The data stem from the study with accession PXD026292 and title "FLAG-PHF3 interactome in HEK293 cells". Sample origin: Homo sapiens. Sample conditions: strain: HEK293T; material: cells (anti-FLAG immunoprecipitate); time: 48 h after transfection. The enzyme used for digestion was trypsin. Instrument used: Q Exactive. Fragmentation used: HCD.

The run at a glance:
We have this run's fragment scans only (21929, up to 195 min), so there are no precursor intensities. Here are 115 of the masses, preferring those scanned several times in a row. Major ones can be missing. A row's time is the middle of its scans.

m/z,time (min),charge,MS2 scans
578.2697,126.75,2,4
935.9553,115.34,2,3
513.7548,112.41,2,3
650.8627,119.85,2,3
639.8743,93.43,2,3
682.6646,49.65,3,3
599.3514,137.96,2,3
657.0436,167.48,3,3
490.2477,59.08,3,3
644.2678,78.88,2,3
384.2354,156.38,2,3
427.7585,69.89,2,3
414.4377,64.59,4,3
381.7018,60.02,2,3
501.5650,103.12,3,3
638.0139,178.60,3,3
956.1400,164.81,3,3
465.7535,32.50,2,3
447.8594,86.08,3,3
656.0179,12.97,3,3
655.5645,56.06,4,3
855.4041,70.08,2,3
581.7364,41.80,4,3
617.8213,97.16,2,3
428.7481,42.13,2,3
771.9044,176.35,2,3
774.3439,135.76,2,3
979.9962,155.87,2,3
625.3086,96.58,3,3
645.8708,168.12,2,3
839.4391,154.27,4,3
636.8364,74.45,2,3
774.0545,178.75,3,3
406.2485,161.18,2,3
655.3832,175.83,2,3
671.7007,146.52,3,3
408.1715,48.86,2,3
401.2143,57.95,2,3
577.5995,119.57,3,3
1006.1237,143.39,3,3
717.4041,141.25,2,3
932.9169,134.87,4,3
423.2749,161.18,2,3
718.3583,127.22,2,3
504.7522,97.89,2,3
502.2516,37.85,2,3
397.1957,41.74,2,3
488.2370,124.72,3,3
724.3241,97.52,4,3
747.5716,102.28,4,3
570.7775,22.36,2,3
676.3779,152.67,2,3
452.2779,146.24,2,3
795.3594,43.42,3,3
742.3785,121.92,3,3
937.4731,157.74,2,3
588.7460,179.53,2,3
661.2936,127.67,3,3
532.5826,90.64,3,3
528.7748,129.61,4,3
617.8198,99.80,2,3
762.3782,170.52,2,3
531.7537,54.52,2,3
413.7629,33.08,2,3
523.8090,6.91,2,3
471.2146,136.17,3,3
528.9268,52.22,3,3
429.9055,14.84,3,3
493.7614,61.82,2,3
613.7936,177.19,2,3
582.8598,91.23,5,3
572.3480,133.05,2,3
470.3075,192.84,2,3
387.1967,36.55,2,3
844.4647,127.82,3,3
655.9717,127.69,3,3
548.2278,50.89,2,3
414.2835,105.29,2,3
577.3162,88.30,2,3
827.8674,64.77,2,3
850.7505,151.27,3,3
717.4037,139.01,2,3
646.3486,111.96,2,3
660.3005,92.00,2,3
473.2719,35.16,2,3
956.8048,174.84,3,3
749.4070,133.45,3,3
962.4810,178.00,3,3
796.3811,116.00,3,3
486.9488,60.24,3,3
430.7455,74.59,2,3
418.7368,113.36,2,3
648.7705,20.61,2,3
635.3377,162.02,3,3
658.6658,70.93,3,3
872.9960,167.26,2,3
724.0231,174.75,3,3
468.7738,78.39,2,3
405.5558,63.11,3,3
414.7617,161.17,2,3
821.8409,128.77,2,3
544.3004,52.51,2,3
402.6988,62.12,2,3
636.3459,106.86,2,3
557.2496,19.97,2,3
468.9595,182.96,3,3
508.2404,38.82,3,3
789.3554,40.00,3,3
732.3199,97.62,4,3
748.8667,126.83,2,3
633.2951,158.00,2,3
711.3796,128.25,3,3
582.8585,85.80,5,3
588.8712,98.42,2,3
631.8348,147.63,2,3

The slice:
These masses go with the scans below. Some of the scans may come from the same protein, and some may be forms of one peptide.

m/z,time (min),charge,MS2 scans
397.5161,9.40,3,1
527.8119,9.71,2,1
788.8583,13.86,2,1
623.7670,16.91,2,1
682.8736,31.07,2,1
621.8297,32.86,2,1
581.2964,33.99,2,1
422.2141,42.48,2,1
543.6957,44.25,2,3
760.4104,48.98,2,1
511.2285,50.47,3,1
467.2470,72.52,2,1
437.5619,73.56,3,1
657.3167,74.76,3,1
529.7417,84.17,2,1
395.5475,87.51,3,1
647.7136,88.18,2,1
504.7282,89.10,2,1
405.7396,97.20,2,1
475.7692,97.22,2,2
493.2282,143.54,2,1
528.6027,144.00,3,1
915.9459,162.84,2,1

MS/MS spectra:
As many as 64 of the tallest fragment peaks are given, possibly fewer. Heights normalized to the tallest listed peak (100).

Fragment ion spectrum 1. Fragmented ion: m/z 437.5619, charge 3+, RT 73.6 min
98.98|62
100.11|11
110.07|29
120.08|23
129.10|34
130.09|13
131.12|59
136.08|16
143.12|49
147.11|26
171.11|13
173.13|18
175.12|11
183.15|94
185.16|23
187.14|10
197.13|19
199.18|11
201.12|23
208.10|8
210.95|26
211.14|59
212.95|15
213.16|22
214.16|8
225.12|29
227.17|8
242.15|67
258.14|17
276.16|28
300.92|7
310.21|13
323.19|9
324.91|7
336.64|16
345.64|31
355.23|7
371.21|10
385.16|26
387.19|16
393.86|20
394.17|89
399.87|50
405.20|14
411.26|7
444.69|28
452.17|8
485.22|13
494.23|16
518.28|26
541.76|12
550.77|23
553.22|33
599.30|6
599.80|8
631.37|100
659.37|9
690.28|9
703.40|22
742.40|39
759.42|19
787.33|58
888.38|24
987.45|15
Peak identities:
- 175.12: y1
- 452.17: y3
- 553.22: y4
- 690.28: y5
- 345.64: y5^2
- 787.33: y6
- 394.17: y6^2
- 888.38: y7
- 444.69: y7^2
- 987.45: y8
- 494.23: y8^2
- 550.77: y9^2
- 599.30: y10^2
- 399.87: y10^3
- 211.14: b2
- 336.64: y5-H2O^2
- 385.16: y6-H2O^2
- 541.76: y9-H2O^2
- 183.15: a2
- 310.21: internal PLV
- 411.26: internal PLVT
- 110.07: immonium H
- 599.80: y10^2 isotope
Best hit: LPLVTPHTQC[Methylthio]R
Probability correct: 0.99

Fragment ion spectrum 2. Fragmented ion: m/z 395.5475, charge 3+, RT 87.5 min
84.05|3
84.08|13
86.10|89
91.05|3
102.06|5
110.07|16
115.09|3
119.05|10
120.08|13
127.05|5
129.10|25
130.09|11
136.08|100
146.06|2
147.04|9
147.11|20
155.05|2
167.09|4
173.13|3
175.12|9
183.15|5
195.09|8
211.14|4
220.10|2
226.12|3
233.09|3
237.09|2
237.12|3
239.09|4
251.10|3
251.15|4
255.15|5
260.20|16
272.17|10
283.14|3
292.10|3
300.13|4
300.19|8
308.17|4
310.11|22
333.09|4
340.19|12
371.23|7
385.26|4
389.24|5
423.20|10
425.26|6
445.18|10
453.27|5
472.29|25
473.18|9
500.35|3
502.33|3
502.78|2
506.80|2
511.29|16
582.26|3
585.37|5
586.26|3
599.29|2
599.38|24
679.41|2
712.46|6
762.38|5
Peak identities:
- 147.11: y1
- 260.20: y2
- 389.24: y3
- 599.38: y5
- 300.19: y5^2
- 712.46: y6
- 425.26: y7^2
- 511.29: y9^2
- 473.18: b4
- 237.09: b4^2
- 586.26: b5
- 129.10: y1-H2O
- 130.09: y1-NH3
- 371.23: y3-H2O
- 502.78: y9-NH3^2
- 251.10: a2
- 445.18: a4
- 167.09: internal GH-CO
- 183.15: internal LP-CO
- 195.09: internal GH
- 211.14: internal LP
- 251.15: internal HL
- 308.17: internal GHL
- 310.11: internal DGH
- 340.19: internal PIE
- 423.20: internal DGHL
- 453.27: internal LPIE
- 84.05: immonium E-H2O
- 84.08: immonium K-NH3
- 86.10: immonium L/I
- 102.06: immonium E
- 110.07: immonium H
- 136.08: immonium Y
Best hit: YDGHLPIEIK
Probability correct: 0.99

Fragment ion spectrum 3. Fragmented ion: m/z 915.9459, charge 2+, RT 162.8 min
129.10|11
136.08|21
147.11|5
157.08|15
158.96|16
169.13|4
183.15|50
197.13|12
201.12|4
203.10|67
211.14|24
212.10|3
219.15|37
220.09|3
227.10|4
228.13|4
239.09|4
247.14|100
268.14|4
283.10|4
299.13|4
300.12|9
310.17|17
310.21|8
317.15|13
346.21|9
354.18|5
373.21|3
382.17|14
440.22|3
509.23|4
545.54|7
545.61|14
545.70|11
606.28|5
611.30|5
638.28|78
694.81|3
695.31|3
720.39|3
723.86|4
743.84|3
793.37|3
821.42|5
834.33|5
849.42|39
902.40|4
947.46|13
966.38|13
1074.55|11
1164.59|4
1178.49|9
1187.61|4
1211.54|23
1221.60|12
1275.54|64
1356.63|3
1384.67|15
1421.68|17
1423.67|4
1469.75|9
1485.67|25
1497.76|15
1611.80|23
Peak identities:
- 147.11: y1
- 310.17: y2
- 834.33: y6
- 1178.49: y10
- 1275.54: y11
- 638.28: y11^2
- 694.81: y12^2
- 1485.67: y13
- 247.14: b2
- 346.21: b3
- 129.10: y1-H2O
- 1211.54: y11-CH4SO
- 606.28: y11-CH4SO^2
- 1421.68: y13-CH4SO
- 219.15: a2
- 310.21: internal VPL
- 136.08: immonium Y
- 695.31: y12^2 isotope
Best hit: VFVPLPGSTVM[Oxidation]LC[Methylthio]DYK
Probability correct: 0.99

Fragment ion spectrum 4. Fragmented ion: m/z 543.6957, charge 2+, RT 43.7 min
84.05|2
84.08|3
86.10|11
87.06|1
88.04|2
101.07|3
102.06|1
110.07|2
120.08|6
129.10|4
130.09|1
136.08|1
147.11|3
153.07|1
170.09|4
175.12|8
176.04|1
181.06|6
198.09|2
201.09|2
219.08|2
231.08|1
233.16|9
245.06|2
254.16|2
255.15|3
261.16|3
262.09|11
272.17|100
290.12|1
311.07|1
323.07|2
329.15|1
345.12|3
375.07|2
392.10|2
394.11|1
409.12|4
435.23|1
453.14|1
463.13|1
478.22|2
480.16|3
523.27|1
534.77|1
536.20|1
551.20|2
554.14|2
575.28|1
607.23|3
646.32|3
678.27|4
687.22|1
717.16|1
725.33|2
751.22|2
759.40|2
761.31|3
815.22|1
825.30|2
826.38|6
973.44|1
Peak identities:
- 175.12: y1
- 272.17: y2
- 536.20: y4
- 607.23: y5
- 678.27: y6
- 825.30: y7
- 262.09: b2
- 409.12: b3
- 480.16: b4
- 551.20: b5
- 815.22: b7
- 254.16: y2-H2O
- 255.15: y2-NH3
- 761.31: y7-CH4SO
- 198.09: b2-CH4SO
- 245.06: b2-NH3
- 345.12: b3-CH4SO
- 392.10: b3-NH3
- 463.13: b4-NH3
- 751.22: b7-CH4SO
- 87.06: a1
- 219.08: internal M[Oxidation]A
- 290.12: internal M[Oxidation]AA
- 88.04: immonium D
Best hit: NM[Oxidation]M[Oxidation]AAC[Methylthio]DPR
Probability correct: 0.99

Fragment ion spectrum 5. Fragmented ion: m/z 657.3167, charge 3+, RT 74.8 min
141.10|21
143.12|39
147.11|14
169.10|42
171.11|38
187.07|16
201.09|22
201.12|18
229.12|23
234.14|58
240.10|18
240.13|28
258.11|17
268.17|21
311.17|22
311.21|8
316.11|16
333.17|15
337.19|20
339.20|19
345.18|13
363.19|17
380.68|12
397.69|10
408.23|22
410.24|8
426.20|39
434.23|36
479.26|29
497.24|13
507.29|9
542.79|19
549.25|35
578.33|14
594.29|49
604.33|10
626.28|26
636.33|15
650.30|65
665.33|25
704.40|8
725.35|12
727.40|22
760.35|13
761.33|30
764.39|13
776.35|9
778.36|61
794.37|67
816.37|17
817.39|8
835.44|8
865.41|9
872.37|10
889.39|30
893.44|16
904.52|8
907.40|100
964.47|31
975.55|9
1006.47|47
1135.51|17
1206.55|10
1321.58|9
Peak identities:
- 147.11: y1
- 234.14: y2
- 363.19: y3
- 434.23: y4
- 549.25: y5
- 650.30: y6
- 778.36: y7
- 907.40: y8
- 1006.47: y9
- 1135.51: y10
- 1206.55: y11
- 1321.58: y12
- 816.37: y16^2
- 171.11: b2
- 268.17: b3
- 339.20: b4
- 507.29: b6
- 578.33: b7
- 764.39: b9
- 835.44: b10
- 964.47: b11
- 345.18: y3-H2O
- 760.35: y7-H2O
- 761.33: y7-NH3
- 380.68: y7-H2O^2
- 889.39: y8-H2O
- 143.12: a2
- 311.21: a4
- 141.10: internal AP-CO
- 169.10: internal AP
- 187.07: internal AD
- 201.09: internal AE
- 201.12: internal EV-CO
- 229.12: internal EV
- 240.10: internal EQ-H2O
- 240.13: internal APA
- 258.11: internal EQ
- 311.17: internal APAA
- 316.11: internal DAE
- 337.19: internal APAP
- 426.20: internal PAAAD
- 479.26: internal PAPAAA
- 497.24: internal PAAADA
Best hit: VAPAPAAADAEVEQTDAESK
Probability correct: 0.99

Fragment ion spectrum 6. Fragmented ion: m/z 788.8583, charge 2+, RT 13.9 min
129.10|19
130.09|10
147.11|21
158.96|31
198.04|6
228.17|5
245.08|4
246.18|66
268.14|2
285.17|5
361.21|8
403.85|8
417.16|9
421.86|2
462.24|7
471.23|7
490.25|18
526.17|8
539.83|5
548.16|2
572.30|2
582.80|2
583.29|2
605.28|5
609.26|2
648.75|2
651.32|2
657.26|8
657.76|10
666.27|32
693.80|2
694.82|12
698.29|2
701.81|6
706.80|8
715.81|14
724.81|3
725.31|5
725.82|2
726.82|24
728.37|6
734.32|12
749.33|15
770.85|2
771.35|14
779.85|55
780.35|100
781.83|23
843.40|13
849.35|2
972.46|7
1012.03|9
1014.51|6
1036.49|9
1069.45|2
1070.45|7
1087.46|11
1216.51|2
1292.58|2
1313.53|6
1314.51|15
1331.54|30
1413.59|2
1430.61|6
Peak identities:
- 147.11: y1
- 246.18: y2
- 361.21: y3
- 490.25: y4
- 605.28: y5
- 734.32: y6
- 849.35: y7
- 285.17: b2
- 471.23: b4
- 728.37: b6
- 843.40: b7
- 1087.46: b9
- 1216.51: b10
- 1331.54: b11
- 666.27: b11^2
- 1430.61: b12
- 715.81: b12^2
- 129.10: y1-H2O
- 130.09: y1-NH3
- 228.17: y2-H2O
- 609.26: y10-H2O^2
- 268.14: b2-NH3
- 1069.45: b9-H2O
- 1070.45: b9-NH3
- 1313.53: b11-H2O
- 1314.51: b11-NH3
- 657.26: b11-H2O^2
- 657.76: b11-NH3^2
- 1413.59: b12-NH3
- 706.80: b12-H2O^2
- 779.85: prec-H2O^2
- 780.35: prec-NH3^2
- 245.08: internal ED
Best hit: QRGEKEDEDEDVK
Probability correct: 0.99

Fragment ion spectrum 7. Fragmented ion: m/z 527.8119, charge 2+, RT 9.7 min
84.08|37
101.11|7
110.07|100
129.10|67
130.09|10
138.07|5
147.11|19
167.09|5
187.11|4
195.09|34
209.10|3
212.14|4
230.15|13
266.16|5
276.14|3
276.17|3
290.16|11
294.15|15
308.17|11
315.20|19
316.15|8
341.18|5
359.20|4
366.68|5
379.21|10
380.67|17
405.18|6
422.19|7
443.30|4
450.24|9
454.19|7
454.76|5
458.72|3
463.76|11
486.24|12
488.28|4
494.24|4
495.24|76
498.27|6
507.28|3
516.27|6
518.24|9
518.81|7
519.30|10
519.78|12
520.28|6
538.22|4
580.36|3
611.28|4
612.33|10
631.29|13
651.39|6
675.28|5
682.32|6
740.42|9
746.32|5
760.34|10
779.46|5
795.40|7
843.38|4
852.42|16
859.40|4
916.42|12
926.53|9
Peak identities:
- 147.11: y1
- 315.20: y3
- 443.30: y4
- 580.36: y5
- 651.39: y6
- 779.46: y7
- 926.53: y8
- 463.76: y8^2
- 276.17: b2
- 612.33: b5
- 740.42: b6
- 454.76: b8^2
- 129.10: y1-H2O
- 130.09: y1-NH3
- 101.11: a1
- 518.81: prec-H2O^2
- 519.30: prec-NH3^2
- 84.08: immonium K-NH3
- 110.07: immonium H
Best hit: KFQAHKPAK
Probability correct: 0.99
Probably co-isolated: HGLAHDEM[Oxidation]K (2+, m/z 527.24): b2 195.09, y2 294.15, b3 308.17, b4 379.21, b5 516.27, y4 538.22, b6 631.29, y5 675.28, y6 746.32, b7 760.34, y7 859.40, y8 916.42

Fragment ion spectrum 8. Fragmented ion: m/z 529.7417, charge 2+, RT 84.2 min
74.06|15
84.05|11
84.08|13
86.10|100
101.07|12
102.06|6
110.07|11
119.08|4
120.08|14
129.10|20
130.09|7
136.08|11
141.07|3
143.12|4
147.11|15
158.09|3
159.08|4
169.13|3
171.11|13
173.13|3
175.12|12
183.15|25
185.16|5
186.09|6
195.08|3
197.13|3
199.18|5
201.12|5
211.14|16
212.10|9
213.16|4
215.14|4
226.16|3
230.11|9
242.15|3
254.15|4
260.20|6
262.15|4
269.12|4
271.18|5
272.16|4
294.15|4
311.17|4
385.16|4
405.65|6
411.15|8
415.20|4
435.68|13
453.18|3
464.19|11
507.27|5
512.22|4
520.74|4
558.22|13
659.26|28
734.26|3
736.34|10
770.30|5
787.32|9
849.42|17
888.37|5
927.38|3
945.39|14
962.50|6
Peak identities:
- 175.12: y1
- 262.15: y2
- 411.15: y3
- 558.22: y4
- 659.26: y5
- 787.32: y6
- 888.37: y7
- 945.39: y8
- 171.11: b2
- 272.16: b3
- 158.09: y1-NH3
- 770.30: y6-NH3
- 385.16: y6-H2O^2
- 435.68: y7-H2O^2
- 927.38: y8-H2O
- 464.19: y8-H2O^2
- 254.15: b3-H2O
- 143.12: a2
- 520.74: prec-H2O^2
- 141.07: internal GT-H2O
- 159.08: internal GT
- 212.10: internal TQ-H2O
- 230.11: internal TQ
- 74.06: immonium T
- 84.05: immonium Q-NH3
- 86.10: immonium L/I
- 101.07: immonium Q
- 120.08: immonium F
Best hit: LGTQTFC[Methylthio]SR
Probability correct: 0.99

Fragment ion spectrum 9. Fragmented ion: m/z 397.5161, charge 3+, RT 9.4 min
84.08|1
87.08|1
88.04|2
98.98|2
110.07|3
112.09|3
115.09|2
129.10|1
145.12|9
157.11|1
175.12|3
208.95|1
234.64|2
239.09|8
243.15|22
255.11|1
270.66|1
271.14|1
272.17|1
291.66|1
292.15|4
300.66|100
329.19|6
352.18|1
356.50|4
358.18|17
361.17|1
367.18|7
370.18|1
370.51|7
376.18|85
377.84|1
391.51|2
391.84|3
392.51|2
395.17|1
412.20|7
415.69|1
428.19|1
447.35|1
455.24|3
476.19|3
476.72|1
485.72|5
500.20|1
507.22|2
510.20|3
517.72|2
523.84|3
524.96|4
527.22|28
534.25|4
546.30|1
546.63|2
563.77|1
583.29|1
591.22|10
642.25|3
Peak identities:
- 175.12: y1
- 272.17: y2
- 329.19: y3
- 243.15: y4^2
- 300.66: y5^2
- 358.18: y6^2
- 415.69: y7^2
- 517.72: y9^2
- 361.17: b3
- 476.19: b4
- 591.22: b5
- 157.11: y1-H2O
- 234.64: y4-NH3^2
- 583.29: y5-NH3
- 291.66: y5-H2O^2
- 292.15: y5-NH3^2
- 485.72: y9-CH4SO^2
- 412.20: b4-CH4SO
- 527.22: b5-CH4SO
- 642.25: b6-CH4SO
- 500.20: b9-NH3^2
- 376.18: prec-CH4SO^3
- 391.51: prec-H2O^3
- 391.84: prec-NH3^3
- 88.04: immonium D
- 112.09: immonium R-NH3
Best hit: RGM[Oxidation]DDDRGPR
Probability correct: 0.99

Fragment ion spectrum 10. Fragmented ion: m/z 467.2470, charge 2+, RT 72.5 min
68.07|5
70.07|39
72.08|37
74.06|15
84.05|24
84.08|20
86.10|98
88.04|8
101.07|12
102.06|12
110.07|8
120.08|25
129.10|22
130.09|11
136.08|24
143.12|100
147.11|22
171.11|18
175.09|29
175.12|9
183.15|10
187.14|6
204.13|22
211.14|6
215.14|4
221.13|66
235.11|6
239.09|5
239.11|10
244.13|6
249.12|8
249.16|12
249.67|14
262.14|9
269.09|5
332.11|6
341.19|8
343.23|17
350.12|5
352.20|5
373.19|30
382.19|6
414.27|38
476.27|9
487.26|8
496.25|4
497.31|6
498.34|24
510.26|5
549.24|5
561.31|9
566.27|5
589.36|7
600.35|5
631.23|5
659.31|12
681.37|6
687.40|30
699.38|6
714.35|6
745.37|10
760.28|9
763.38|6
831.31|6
Peak identities:
- 147.11: y1
- 204.13: y2
- 414.27: y4
- 561.31: y5
- 763.38: y6
- 382.19: y6^2
- 171.11: b2
- 373.19: b3
- 129.10: y1-H2O
- 130.09: y1-NH3
- 497.31: y5-CH4SO
- 699.38: y6-CH4SO
- 143.12: a2
- 70.07: immonium P
- 84.08: immonium K-NH3
- 86.10: immonium L/I
Best hit: GLW[Oxidation]M[Oxidation]PLGK
Probability correct: 0.90

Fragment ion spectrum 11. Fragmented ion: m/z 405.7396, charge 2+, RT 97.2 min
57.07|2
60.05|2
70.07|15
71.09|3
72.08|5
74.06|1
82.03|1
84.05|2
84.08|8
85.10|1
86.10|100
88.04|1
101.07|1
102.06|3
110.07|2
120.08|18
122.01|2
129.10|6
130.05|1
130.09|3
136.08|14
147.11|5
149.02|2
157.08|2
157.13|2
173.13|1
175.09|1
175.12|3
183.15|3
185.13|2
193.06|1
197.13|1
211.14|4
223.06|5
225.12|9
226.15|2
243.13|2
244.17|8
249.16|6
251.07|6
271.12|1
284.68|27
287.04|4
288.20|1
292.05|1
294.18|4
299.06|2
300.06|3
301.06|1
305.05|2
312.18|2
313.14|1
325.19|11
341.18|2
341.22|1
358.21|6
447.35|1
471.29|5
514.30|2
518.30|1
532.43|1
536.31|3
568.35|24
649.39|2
Peak identities:
- 147.11: y1
- 471.29: y4
- 568.35: y5
- 284.68: y5^2
- 341.22: y6^2
- 243.13: b2
- 129.10: y1-H2O
- 130.09: y1-NH3
- 225.12: b2-H2O
- 102.06: a1
- 183.15: internal LP-CO
- 211.14: internal LP
- 325.19: internal PNL
- 70.07: immonium P
- 84.05: immonium E-H2O
- 84.08: immonium K-NH3
- 86.10: immonium L/I
Best hit: ELPPNLK
Probability correct: 0.90

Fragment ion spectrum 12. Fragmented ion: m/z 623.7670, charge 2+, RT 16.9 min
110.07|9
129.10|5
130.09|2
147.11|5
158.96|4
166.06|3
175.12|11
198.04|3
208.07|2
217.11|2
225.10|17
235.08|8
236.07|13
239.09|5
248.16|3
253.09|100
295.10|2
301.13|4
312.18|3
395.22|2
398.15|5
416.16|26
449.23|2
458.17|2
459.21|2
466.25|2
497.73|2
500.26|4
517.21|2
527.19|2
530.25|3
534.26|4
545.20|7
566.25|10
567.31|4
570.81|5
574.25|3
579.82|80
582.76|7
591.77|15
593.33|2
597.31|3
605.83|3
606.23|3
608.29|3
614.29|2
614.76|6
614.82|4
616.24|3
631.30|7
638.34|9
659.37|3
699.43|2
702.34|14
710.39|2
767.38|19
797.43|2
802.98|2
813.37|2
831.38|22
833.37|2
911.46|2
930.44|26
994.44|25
Peak identities:
- 175.12: y1
- 312.18: y2
- 459.21: y3
- 530.25: y4
- 631.30: y5
- 702.34: y6
- 831.38: y7
- 994.44: y8
- 497.73: y8^2
- 566.25: y9^2
- 253.09: b2
- 416.16: b3
- 545.20: b4
- 616.24: b5
- 395.22: y3-CH4SO
- 466.25: y4-CH4SO
- 638.34: y6-CH4SO
- 767.38: y7-CH4SO
- 813.37: y7-H2O
- 930.44: y8-CH4SO
- 534.26: y9-CH4SO^2
- 235.08: b2-H2O
- 398.15: b3-H2O
- 527.19: b4-H2O
- 225.10: a2
- 517.21: a4
- 591.77: prec-CH4SO^2
- 614.76: prec-H2O^2
- 301.13: internal HY
- 110.07: immonium H
Best hit: DHYEATAM[Oxidation]HR
Probability correct: 0.99

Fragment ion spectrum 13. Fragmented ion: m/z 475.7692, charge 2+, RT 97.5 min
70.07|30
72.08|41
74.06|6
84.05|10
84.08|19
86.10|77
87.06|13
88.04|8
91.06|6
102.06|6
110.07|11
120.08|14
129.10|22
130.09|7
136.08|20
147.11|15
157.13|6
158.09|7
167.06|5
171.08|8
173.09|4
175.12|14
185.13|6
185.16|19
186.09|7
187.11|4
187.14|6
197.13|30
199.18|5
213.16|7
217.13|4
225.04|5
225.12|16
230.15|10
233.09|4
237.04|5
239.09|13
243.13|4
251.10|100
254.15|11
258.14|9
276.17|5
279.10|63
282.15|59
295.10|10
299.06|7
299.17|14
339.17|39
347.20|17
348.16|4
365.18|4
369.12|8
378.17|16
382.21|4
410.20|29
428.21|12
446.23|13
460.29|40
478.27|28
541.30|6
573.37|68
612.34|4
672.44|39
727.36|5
Peak identities:
- 175.12: y1
- 276.17: y2
- 347.20: y3
- 460.29: y4
- 573.37: y5
- 672.44: y6
- 279.10: b2
- 378.17: b3
- 158.09: y1-NH3
- 88.04: a1
- 251.10: a2
- 157.13: internal LA-CO
- 173.09: internal AT
- 185.13: internal LA
- 185.16: internal VI-CO
- 213.16: internal VI
- 72.08: immonium V
- 74.06: immonium T
- 86.10: immonium L/I
- 136.08: immonium Y
Best hit: DYVILATR
Probability correct: 0.99

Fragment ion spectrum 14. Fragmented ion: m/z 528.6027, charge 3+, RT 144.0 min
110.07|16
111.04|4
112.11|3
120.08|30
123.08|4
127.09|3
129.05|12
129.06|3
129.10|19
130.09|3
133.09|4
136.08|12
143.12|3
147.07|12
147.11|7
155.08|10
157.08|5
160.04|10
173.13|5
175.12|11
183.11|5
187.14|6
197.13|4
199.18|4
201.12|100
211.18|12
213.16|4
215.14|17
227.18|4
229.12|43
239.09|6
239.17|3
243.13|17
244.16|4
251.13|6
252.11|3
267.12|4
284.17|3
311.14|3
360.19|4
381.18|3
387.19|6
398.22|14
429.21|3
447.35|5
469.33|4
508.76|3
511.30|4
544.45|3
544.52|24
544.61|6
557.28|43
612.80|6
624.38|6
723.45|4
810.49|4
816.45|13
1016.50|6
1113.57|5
Peak identities:
- 147.11: y1
- 284.17: y2
- 398.22: y3
- 511.30: y4
- 624.38: y5
- 723.45: y6
- 810.49: y7
- 1016.50: y9
- 508.76: y9^2
- 1113.57: y10
- 557.28: y10^2
- 229.12: b2
- 129.10: y1-H2O
- 130.09: y1-NH3
- 381.18: y3-NH3
- 612.80: y11-H2O^2
- 201.12: a2
- 127.09: internal PG-CO
- 155.08: internal PG
- 199.18: internal LL-CO
- 213.16: internal VL
- 215.14: internal LE-CO
- 227.18: internal LL
- 243.13: internal LE
- 252.11: internal NH
- 110.07: immonium H
Best hit: DLLEPGC[Methylthio]SVLLNHK
Probability correct: 0.99

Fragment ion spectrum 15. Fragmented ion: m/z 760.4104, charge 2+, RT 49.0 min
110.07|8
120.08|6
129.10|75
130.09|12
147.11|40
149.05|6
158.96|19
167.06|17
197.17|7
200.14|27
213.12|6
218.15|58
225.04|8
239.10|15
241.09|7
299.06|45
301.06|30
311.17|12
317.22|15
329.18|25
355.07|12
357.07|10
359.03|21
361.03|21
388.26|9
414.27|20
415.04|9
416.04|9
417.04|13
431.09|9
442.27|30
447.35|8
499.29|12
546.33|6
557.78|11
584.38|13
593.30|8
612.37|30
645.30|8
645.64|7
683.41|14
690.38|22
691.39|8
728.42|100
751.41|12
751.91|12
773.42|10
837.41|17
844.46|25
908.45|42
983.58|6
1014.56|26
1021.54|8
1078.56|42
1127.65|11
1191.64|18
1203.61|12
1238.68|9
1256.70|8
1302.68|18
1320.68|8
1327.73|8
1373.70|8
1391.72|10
Peak identities:
- 147.11: y1
- 218.15: y2
- 317.22: y3
- 388.26: y4
- 546.33: y6
- 690.38: y8
- 837.41: y9
- 908.45: y10
- 1021.54: y11
- 1078.56: y12
- 1191.64: y13
- 1320.68: y14
- 1391.72: y15
- 200.14: b2
- 329.18: b3
- 442.27: b4
- 499.29: b5
- 612.37: b6
- 683.41: b7
- 1203.61: b13
- 1302.68: b14
- 129.10: y1-H2O
- 130.09: y1-NH3
- 844.46: y10-CH4SO
- 1014.56: y12-CH4SO
- 1127.65: y13-CH4SO
- 1327.73: y15-CH4SO
- 311.17: b3-H2O
- 557.78: b12-H2O^2
- 593.30: b13-H2O^2
- 1238.68: b14-CH4SO
- 414.27: a4
- 584.38: a6
- 728.42: prec-CH4SO^2
- 751.41: prec-H2O^2
- 751.91: prec-H2O^2 isotope
Best hit: KAEIGIAM[Oxidation]GSGTAVAK
Probability correct: 0.99

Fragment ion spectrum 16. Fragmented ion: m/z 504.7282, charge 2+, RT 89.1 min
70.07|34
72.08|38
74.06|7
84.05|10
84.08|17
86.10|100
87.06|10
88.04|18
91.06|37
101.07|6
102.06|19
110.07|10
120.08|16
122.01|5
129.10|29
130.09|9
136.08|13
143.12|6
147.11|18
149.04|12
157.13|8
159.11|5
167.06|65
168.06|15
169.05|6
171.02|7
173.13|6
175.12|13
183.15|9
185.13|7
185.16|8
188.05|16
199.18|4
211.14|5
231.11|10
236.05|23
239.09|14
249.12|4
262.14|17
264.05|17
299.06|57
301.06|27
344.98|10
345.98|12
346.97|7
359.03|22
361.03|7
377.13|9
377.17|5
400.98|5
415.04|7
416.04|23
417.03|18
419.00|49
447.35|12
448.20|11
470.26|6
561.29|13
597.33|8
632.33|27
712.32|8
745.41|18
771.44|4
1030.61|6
Peak identities:
- 147.11: y1
- 262.14: y2
- 448.20: y4
- 561.29: y5
- 632.33: y6
- 745.41: y7
- 264.05: b2
- 129.10: y1-H2O
- 130.09: y1-NH3
- 87.06: a1
- 236.05: a2
- 84.08: immonium K-NH3
- 86.10: immonium L/I
- 88.04: immonium D
Best hit: NC[Methylthio]LALADDK
Probability correct: 0.99

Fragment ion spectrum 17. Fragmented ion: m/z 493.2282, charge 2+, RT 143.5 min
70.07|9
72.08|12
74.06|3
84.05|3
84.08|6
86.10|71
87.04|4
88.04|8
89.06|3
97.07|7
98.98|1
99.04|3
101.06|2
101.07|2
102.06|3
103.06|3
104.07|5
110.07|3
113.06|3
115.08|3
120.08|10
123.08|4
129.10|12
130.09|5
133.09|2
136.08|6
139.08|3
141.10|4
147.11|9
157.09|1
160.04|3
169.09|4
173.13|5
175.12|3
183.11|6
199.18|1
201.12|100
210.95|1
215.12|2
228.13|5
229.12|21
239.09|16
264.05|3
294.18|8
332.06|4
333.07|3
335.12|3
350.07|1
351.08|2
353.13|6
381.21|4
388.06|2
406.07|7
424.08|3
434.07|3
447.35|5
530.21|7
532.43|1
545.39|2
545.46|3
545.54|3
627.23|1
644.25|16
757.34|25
Peak identities:
- 147.11: y1
- 294.18: y2
- 381.21: y3
- 530.21: y4
- 644.25: y5
- 757.34: y6
- 229.12: b2
- 129.10: y1-H2O
- 130.09: y1-NH3
- 627.23: y5-NH3
- 88.04: a1
- 201.12: a2
- 228.13: internal LN
- 264.05: internal NC[Methylthio]
- 333.07: internal NC[Methylthio]S-H2O
- 351.08: internal NC[Methylthio]S
- 84.08: immonium K-NH3
- 86.10: immonium L/I
- 120.08: immonium F
Best hit: DLLNC[Methylthio]SFK
Probability correct: 0.99

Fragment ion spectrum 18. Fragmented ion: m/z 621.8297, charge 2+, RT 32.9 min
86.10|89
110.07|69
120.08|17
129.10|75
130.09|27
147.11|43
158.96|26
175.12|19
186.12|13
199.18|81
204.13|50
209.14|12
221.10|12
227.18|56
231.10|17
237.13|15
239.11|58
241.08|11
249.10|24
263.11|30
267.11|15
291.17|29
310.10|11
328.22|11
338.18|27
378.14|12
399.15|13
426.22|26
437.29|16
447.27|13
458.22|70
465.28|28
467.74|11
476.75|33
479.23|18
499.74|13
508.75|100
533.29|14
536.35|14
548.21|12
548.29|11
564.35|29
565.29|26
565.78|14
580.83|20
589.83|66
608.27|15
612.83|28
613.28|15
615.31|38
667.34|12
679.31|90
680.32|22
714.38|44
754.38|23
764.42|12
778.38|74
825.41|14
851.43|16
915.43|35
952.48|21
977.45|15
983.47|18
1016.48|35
Peak identities:
- 147.11: y1
- 204.13: y2
- 479.23: y4
- 608.27: y5
- 679.31: y6
- 778.38: y7
- 915.43: y8
- 458.22: y8^2
- 1016.48: y9
- 508.75: y9^2
- 565.29: y10^2
- 227.18: b2
- 328.22: b3
- 465.28: b4
- 564.35: b5
- 764.42: b7
- 129.10: y1-H2O
- 130.09: y1-NH3
- 186.12: y2-H2O
- 615.31: y6-CH4SO
- 714.38: y7-CH4SO
- 851.43: y8-CH4SO
- 426.22: y8-CH4SO^2
- 952.48: y9-CH4SO
- 476.75: y9-CH4SO^2
- 499.74: y9-H2O^2
- 533.29: y10-CH4SO^2
- 447.27: b4-H2O
- 199.18: a2
- 437.29: a4
- 536.35: a5
- 589.83: prec-CH4SO^2
- 612.83: prec-H2O^2
- 209.14: internal HV-CO
- 221.10: internal TH-H2O
- 237.13: internal HV
- 239.11: internal TH
- 338.18: internal THV
- 86.10: immonium L/I
- 110.07: immonium H
Best hit: ILTHVAEM[Oxidation]QGK
Probability correct: 0.99

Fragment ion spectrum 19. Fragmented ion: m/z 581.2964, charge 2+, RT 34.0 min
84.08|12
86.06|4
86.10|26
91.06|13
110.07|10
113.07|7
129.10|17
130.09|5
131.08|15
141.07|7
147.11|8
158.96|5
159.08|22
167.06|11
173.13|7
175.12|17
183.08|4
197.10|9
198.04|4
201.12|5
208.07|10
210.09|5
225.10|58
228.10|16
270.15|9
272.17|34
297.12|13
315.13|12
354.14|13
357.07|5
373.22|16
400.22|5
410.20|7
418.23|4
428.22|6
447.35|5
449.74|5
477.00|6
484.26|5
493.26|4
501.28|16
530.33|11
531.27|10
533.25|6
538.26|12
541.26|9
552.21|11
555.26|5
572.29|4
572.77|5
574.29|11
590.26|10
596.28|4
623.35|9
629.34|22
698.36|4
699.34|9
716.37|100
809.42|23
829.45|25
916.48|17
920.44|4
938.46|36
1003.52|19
Peak identities:
- 175.12: y1
- 272.17: y2
- 373.22: y3
- 501.28: y4
- 629.34: y5
- 716.37: y6
- 829.45: y7
- 916.48: y8
- 1003.52: y9
- 159.08: b2
- 533.25: b6
- 698.36: y6-H2O
- 699.34: y6-NH3
- 449.74: y8-H2O^2
- 493.26: y9-H2O^2
- 141.07: b2-H2O
- 228.10: b3-H2O
- 315.13: b4-H2O
- 428.22: b5-H2O
- 131.08: a2
- 572.29: prec-H2O^2
- 173.13: internal SL-CO
- 201.12: internal SL
- 86.10: immonium L/I
Best hit: GTSSLSQQTPR
Probability correct: 0.99
Probably co-isolated: SHEGETAYIR (2+, m/z 581.78): b2 225.10, b3 354.14, y5 623.35, y7 809.42, y8 938.46

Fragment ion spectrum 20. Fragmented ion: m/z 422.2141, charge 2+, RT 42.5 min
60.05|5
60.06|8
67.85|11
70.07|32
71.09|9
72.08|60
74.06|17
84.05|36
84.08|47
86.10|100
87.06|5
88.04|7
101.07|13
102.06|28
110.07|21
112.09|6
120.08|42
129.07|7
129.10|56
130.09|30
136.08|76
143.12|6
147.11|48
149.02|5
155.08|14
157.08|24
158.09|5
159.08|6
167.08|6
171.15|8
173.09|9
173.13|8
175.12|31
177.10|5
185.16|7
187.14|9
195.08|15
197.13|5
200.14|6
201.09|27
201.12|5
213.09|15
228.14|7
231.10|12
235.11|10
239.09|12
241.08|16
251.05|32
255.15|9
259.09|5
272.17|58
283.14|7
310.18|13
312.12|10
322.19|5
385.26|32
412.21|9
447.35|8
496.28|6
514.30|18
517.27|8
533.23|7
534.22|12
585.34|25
Peak identities:
- 175.12: y1
- 272.17: y2
- 385.26: y3
- 514.30: y4
- 585.34: y5
- 259.09: b2
- 158.09: y1-NH3
- 255.15: y2-NH3
- 241.08: b2-H2O
- 312.12: b3-H2O
- 102.06: a1
- 231.10: a2
- 70.07: immonium P
- 84.05: immonium E-H2O
- 86.10: immonium L/I
- 112.09: immonium R-NH3
Best hit: EEAEIPR
Probability correct: 0.99

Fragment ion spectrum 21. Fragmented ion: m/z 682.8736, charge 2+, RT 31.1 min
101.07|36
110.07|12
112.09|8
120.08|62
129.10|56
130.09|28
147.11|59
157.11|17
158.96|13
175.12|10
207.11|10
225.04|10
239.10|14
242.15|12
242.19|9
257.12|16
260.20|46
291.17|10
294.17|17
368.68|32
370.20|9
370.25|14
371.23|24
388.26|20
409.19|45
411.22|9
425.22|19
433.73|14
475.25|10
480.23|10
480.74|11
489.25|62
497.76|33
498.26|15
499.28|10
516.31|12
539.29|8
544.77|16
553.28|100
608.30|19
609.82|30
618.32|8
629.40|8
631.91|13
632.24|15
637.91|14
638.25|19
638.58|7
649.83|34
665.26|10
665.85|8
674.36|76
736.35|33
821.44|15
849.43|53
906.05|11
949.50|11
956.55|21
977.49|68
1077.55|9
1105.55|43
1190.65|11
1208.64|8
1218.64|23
Peak identities:
- 147.11: y1
- 260.20: y2
- 388.26: y3
- 516.31: y4
- 629.40: y5
- 956.55: y8
- 1208.64: y10
- 294.17: b2
- 409.19: b3
- 480.23: b4
- 608.30: b5
- 736.35: b6
- 368.68: b6^2
- 849.43: b7
- 425.22: b7^2
- 977.49: b8
- 489.25: b8^2
- 1105.55: b9
- 553.28: b9^2
- 1218.64: b10
- 609.82: b10^2
- 129.10: y1-H2O
- 130.09: y1-NH3
- 242.19: y2-H2O
- 370.25: y3-H2O
- 371.23: y3-NH3
- 499.28: y4-NH3
- 480.74: b8-NH3^2
- 544.77: b9-NH3^2
- 821.44: a7
- 949.50: a8
- 674.36: prec-NH3^2
- 242.15: internal QL
- 257.12: internal QQ
- 101.07: immonium Q
- 110.07: immonium H
- 112.09: immonium R-NH3
Best hit: RHDAQQLQQLK
Probability correct: 0.99

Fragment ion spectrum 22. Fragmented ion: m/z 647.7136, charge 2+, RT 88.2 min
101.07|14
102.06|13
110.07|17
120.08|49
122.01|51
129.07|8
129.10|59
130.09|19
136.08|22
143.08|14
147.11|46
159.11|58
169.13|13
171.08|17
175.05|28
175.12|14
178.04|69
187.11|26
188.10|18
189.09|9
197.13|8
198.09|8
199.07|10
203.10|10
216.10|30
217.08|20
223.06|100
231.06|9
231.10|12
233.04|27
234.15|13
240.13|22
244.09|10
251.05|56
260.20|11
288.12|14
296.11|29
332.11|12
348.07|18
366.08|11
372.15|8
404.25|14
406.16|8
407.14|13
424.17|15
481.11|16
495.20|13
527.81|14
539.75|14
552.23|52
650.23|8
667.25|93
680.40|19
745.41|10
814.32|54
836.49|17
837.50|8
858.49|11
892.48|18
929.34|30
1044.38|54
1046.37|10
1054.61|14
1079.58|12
Peak identities:
- 147.11: y1
- 296.11: y2
- 424.17: y3
- 495.20: y4
- 552.23: y5
- 667.25: y6
- 814.32: y7
- 929.34: y8
- 1044.38: y9
- 251.05: b2
- 366.08: b3
- 481.11: b4
- 129.10: y1-H2O
- 130.09: y1-NH3
- 406.16: y3-H2O
- 407.14: y3-NH3
- 650.23: y6-NH3
- 233.04: b2-H2O
- 348.07: b3-H2O
- 122.01: a1
- 223.06: a2
- 129.07: internal GA
- 189.09: internal TD-CO
- 199.07: internal TD-H2O
- 217.08: internal TD
- 231.06: internal DD
- 244.09: internal N[Deamidated]GA
- 332.11: internal TDD
- 372.15: internal N[Deamidated]GAQ
- 101.07: immonium Q
- 120.08: immonium F
Best hit: C[Methylthio]TDDFN[Deamidated]GAQC[Methylthio]K
Probability correct: 0.99

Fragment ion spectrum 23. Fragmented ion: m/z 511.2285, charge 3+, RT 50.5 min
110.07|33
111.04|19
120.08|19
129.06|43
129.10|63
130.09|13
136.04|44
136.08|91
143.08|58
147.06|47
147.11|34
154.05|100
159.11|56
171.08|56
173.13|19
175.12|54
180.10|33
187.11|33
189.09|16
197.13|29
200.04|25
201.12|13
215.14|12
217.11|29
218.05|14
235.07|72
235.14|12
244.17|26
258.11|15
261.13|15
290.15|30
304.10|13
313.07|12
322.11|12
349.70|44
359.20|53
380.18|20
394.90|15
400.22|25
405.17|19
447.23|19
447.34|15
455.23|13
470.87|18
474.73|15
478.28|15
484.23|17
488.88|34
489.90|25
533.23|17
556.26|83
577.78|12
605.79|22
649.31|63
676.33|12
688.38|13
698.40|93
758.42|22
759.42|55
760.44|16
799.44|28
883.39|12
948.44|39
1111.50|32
Peak identities:
- 175.12: y1
- 359.20: y3
- 698.40: y6
- 349.70: y6^2
- 799.44: y7
- 400.22: y7^2
- 948.44: y8
- 474.73: y8^2
- 1111.50: y9
- 556.26: y9^2
- 605.79: y10^2
- 649.31: y11^2
- 235.07: b2
- 322.11: b3
- 171.08: b2-CH4SO
- 258.11: b3-CH4SO
- 304.10: b3-H2O
- 489.90: prec-CH4SO^3
- 136.08: immonium Y
Best hit: SM[Oxidation]SVYC[Methylthio]TPNKPSR
Probability correct: 0.99

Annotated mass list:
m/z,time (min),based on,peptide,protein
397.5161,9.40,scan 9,RGM[Oxidation]DDDRGPR,EIF3A
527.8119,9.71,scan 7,KFQAHKPAK,C19orf53
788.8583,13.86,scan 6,QRGEKEDEDEDVK,AKAP8
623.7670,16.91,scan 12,DHYEATAM[Oxidation]HR,PSMD10
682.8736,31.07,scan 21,RHDAQQLQQLK,RP9
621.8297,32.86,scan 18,ILTHVAEM[Oxidation]QGK,SUN2
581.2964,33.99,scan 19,GTSSLSQQTPR,TAB2
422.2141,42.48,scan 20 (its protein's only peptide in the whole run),EEAEIPR,PDGFA (rests on one peptide)
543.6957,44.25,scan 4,NM[Oxidation]M[Oxidation]AAC[Methylthio]DPR,TUBB4B (or a close relative)
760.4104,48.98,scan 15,KAEIGIAM[Oxidation]GSGTAVAK,ATP2A2 (or a close relative)
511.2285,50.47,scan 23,SM[Oxidation]SVYC[Methylthio]TPNKPSR,ATP2A2
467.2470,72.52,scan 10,GLW[Oxidation]M[Oxidation]PLGK,RP9
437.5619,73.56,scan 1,LPLVTPHTQC[Methylthio]R,PSMC1
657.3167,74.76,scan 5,VAPAPAAADAEVEQTDAESK,AKAP8
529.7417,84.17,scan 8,LGTQTFC[Methylthio]SR,ESYT1
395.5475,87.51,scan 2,YDGHLPIEIK,NAMPT
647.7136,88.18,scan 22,C[Methylthio]TDDFN[Deamidated]GAQC[Methylthio]K,PSMC3
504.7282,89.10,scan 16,NC[Methylthio]LALADDK,MACROH2A1
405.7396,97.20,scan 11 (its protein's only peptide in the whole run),ELPPNLK,LRRC27 (rests on one peptide)
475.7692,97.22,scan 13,DYVILATR,ODR4
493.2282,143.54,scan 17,DLLNC[Methylthio]SFK,NAMPT
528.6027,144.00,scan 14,DLLEPGC[Methylthio]SVLLNHK,PSMC1
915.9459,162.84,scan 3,VFVPLPGSTVM[Oxidation]LC[Methylthio]DYK,ODR4

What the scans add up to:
- Scans 1 and 14: 2 peptides of 26S proteasome regulatory subunit 4 (PSMC1, P62191). These scans cover residues 49-59 and 142-155 of its 440 residues.
- Scans 2 and 17: 2 peptides of Nicotinamide phosphoribosyltransferase (NAMPT, P43490). These scans cover residues 108-117 and 393-400 of its 491 residues.
- Scans 3 and 13: 2 peptides of Protein odr-4 homolog (ODR4, Q5SWX8). These scans cover residues 39-46 and 346-361 of its 454 residues.
- Scans 5 and 6: 2 peptides of A-kinase anchor protein 8 (AKAP8, O43823). These scans cover residues 356-368 and 667-686 of its 692 residues.
- Scans 10 and 21: 2 peptides of Retinitis pigmentosa 9 protein (RP9, Q8TA86). These scans cover residues 36-46 and 91-98 of its 221 residues.
- Scans 15 and 23: 2 peptides of Sarcoplasmic/endoplasmic reticulum calcium ATPase 2 (ATP2A2, P16615). These scans cover residues 493-505 and 712-727 of its 1042 residues. 1 of the peptides could also come from a close relative.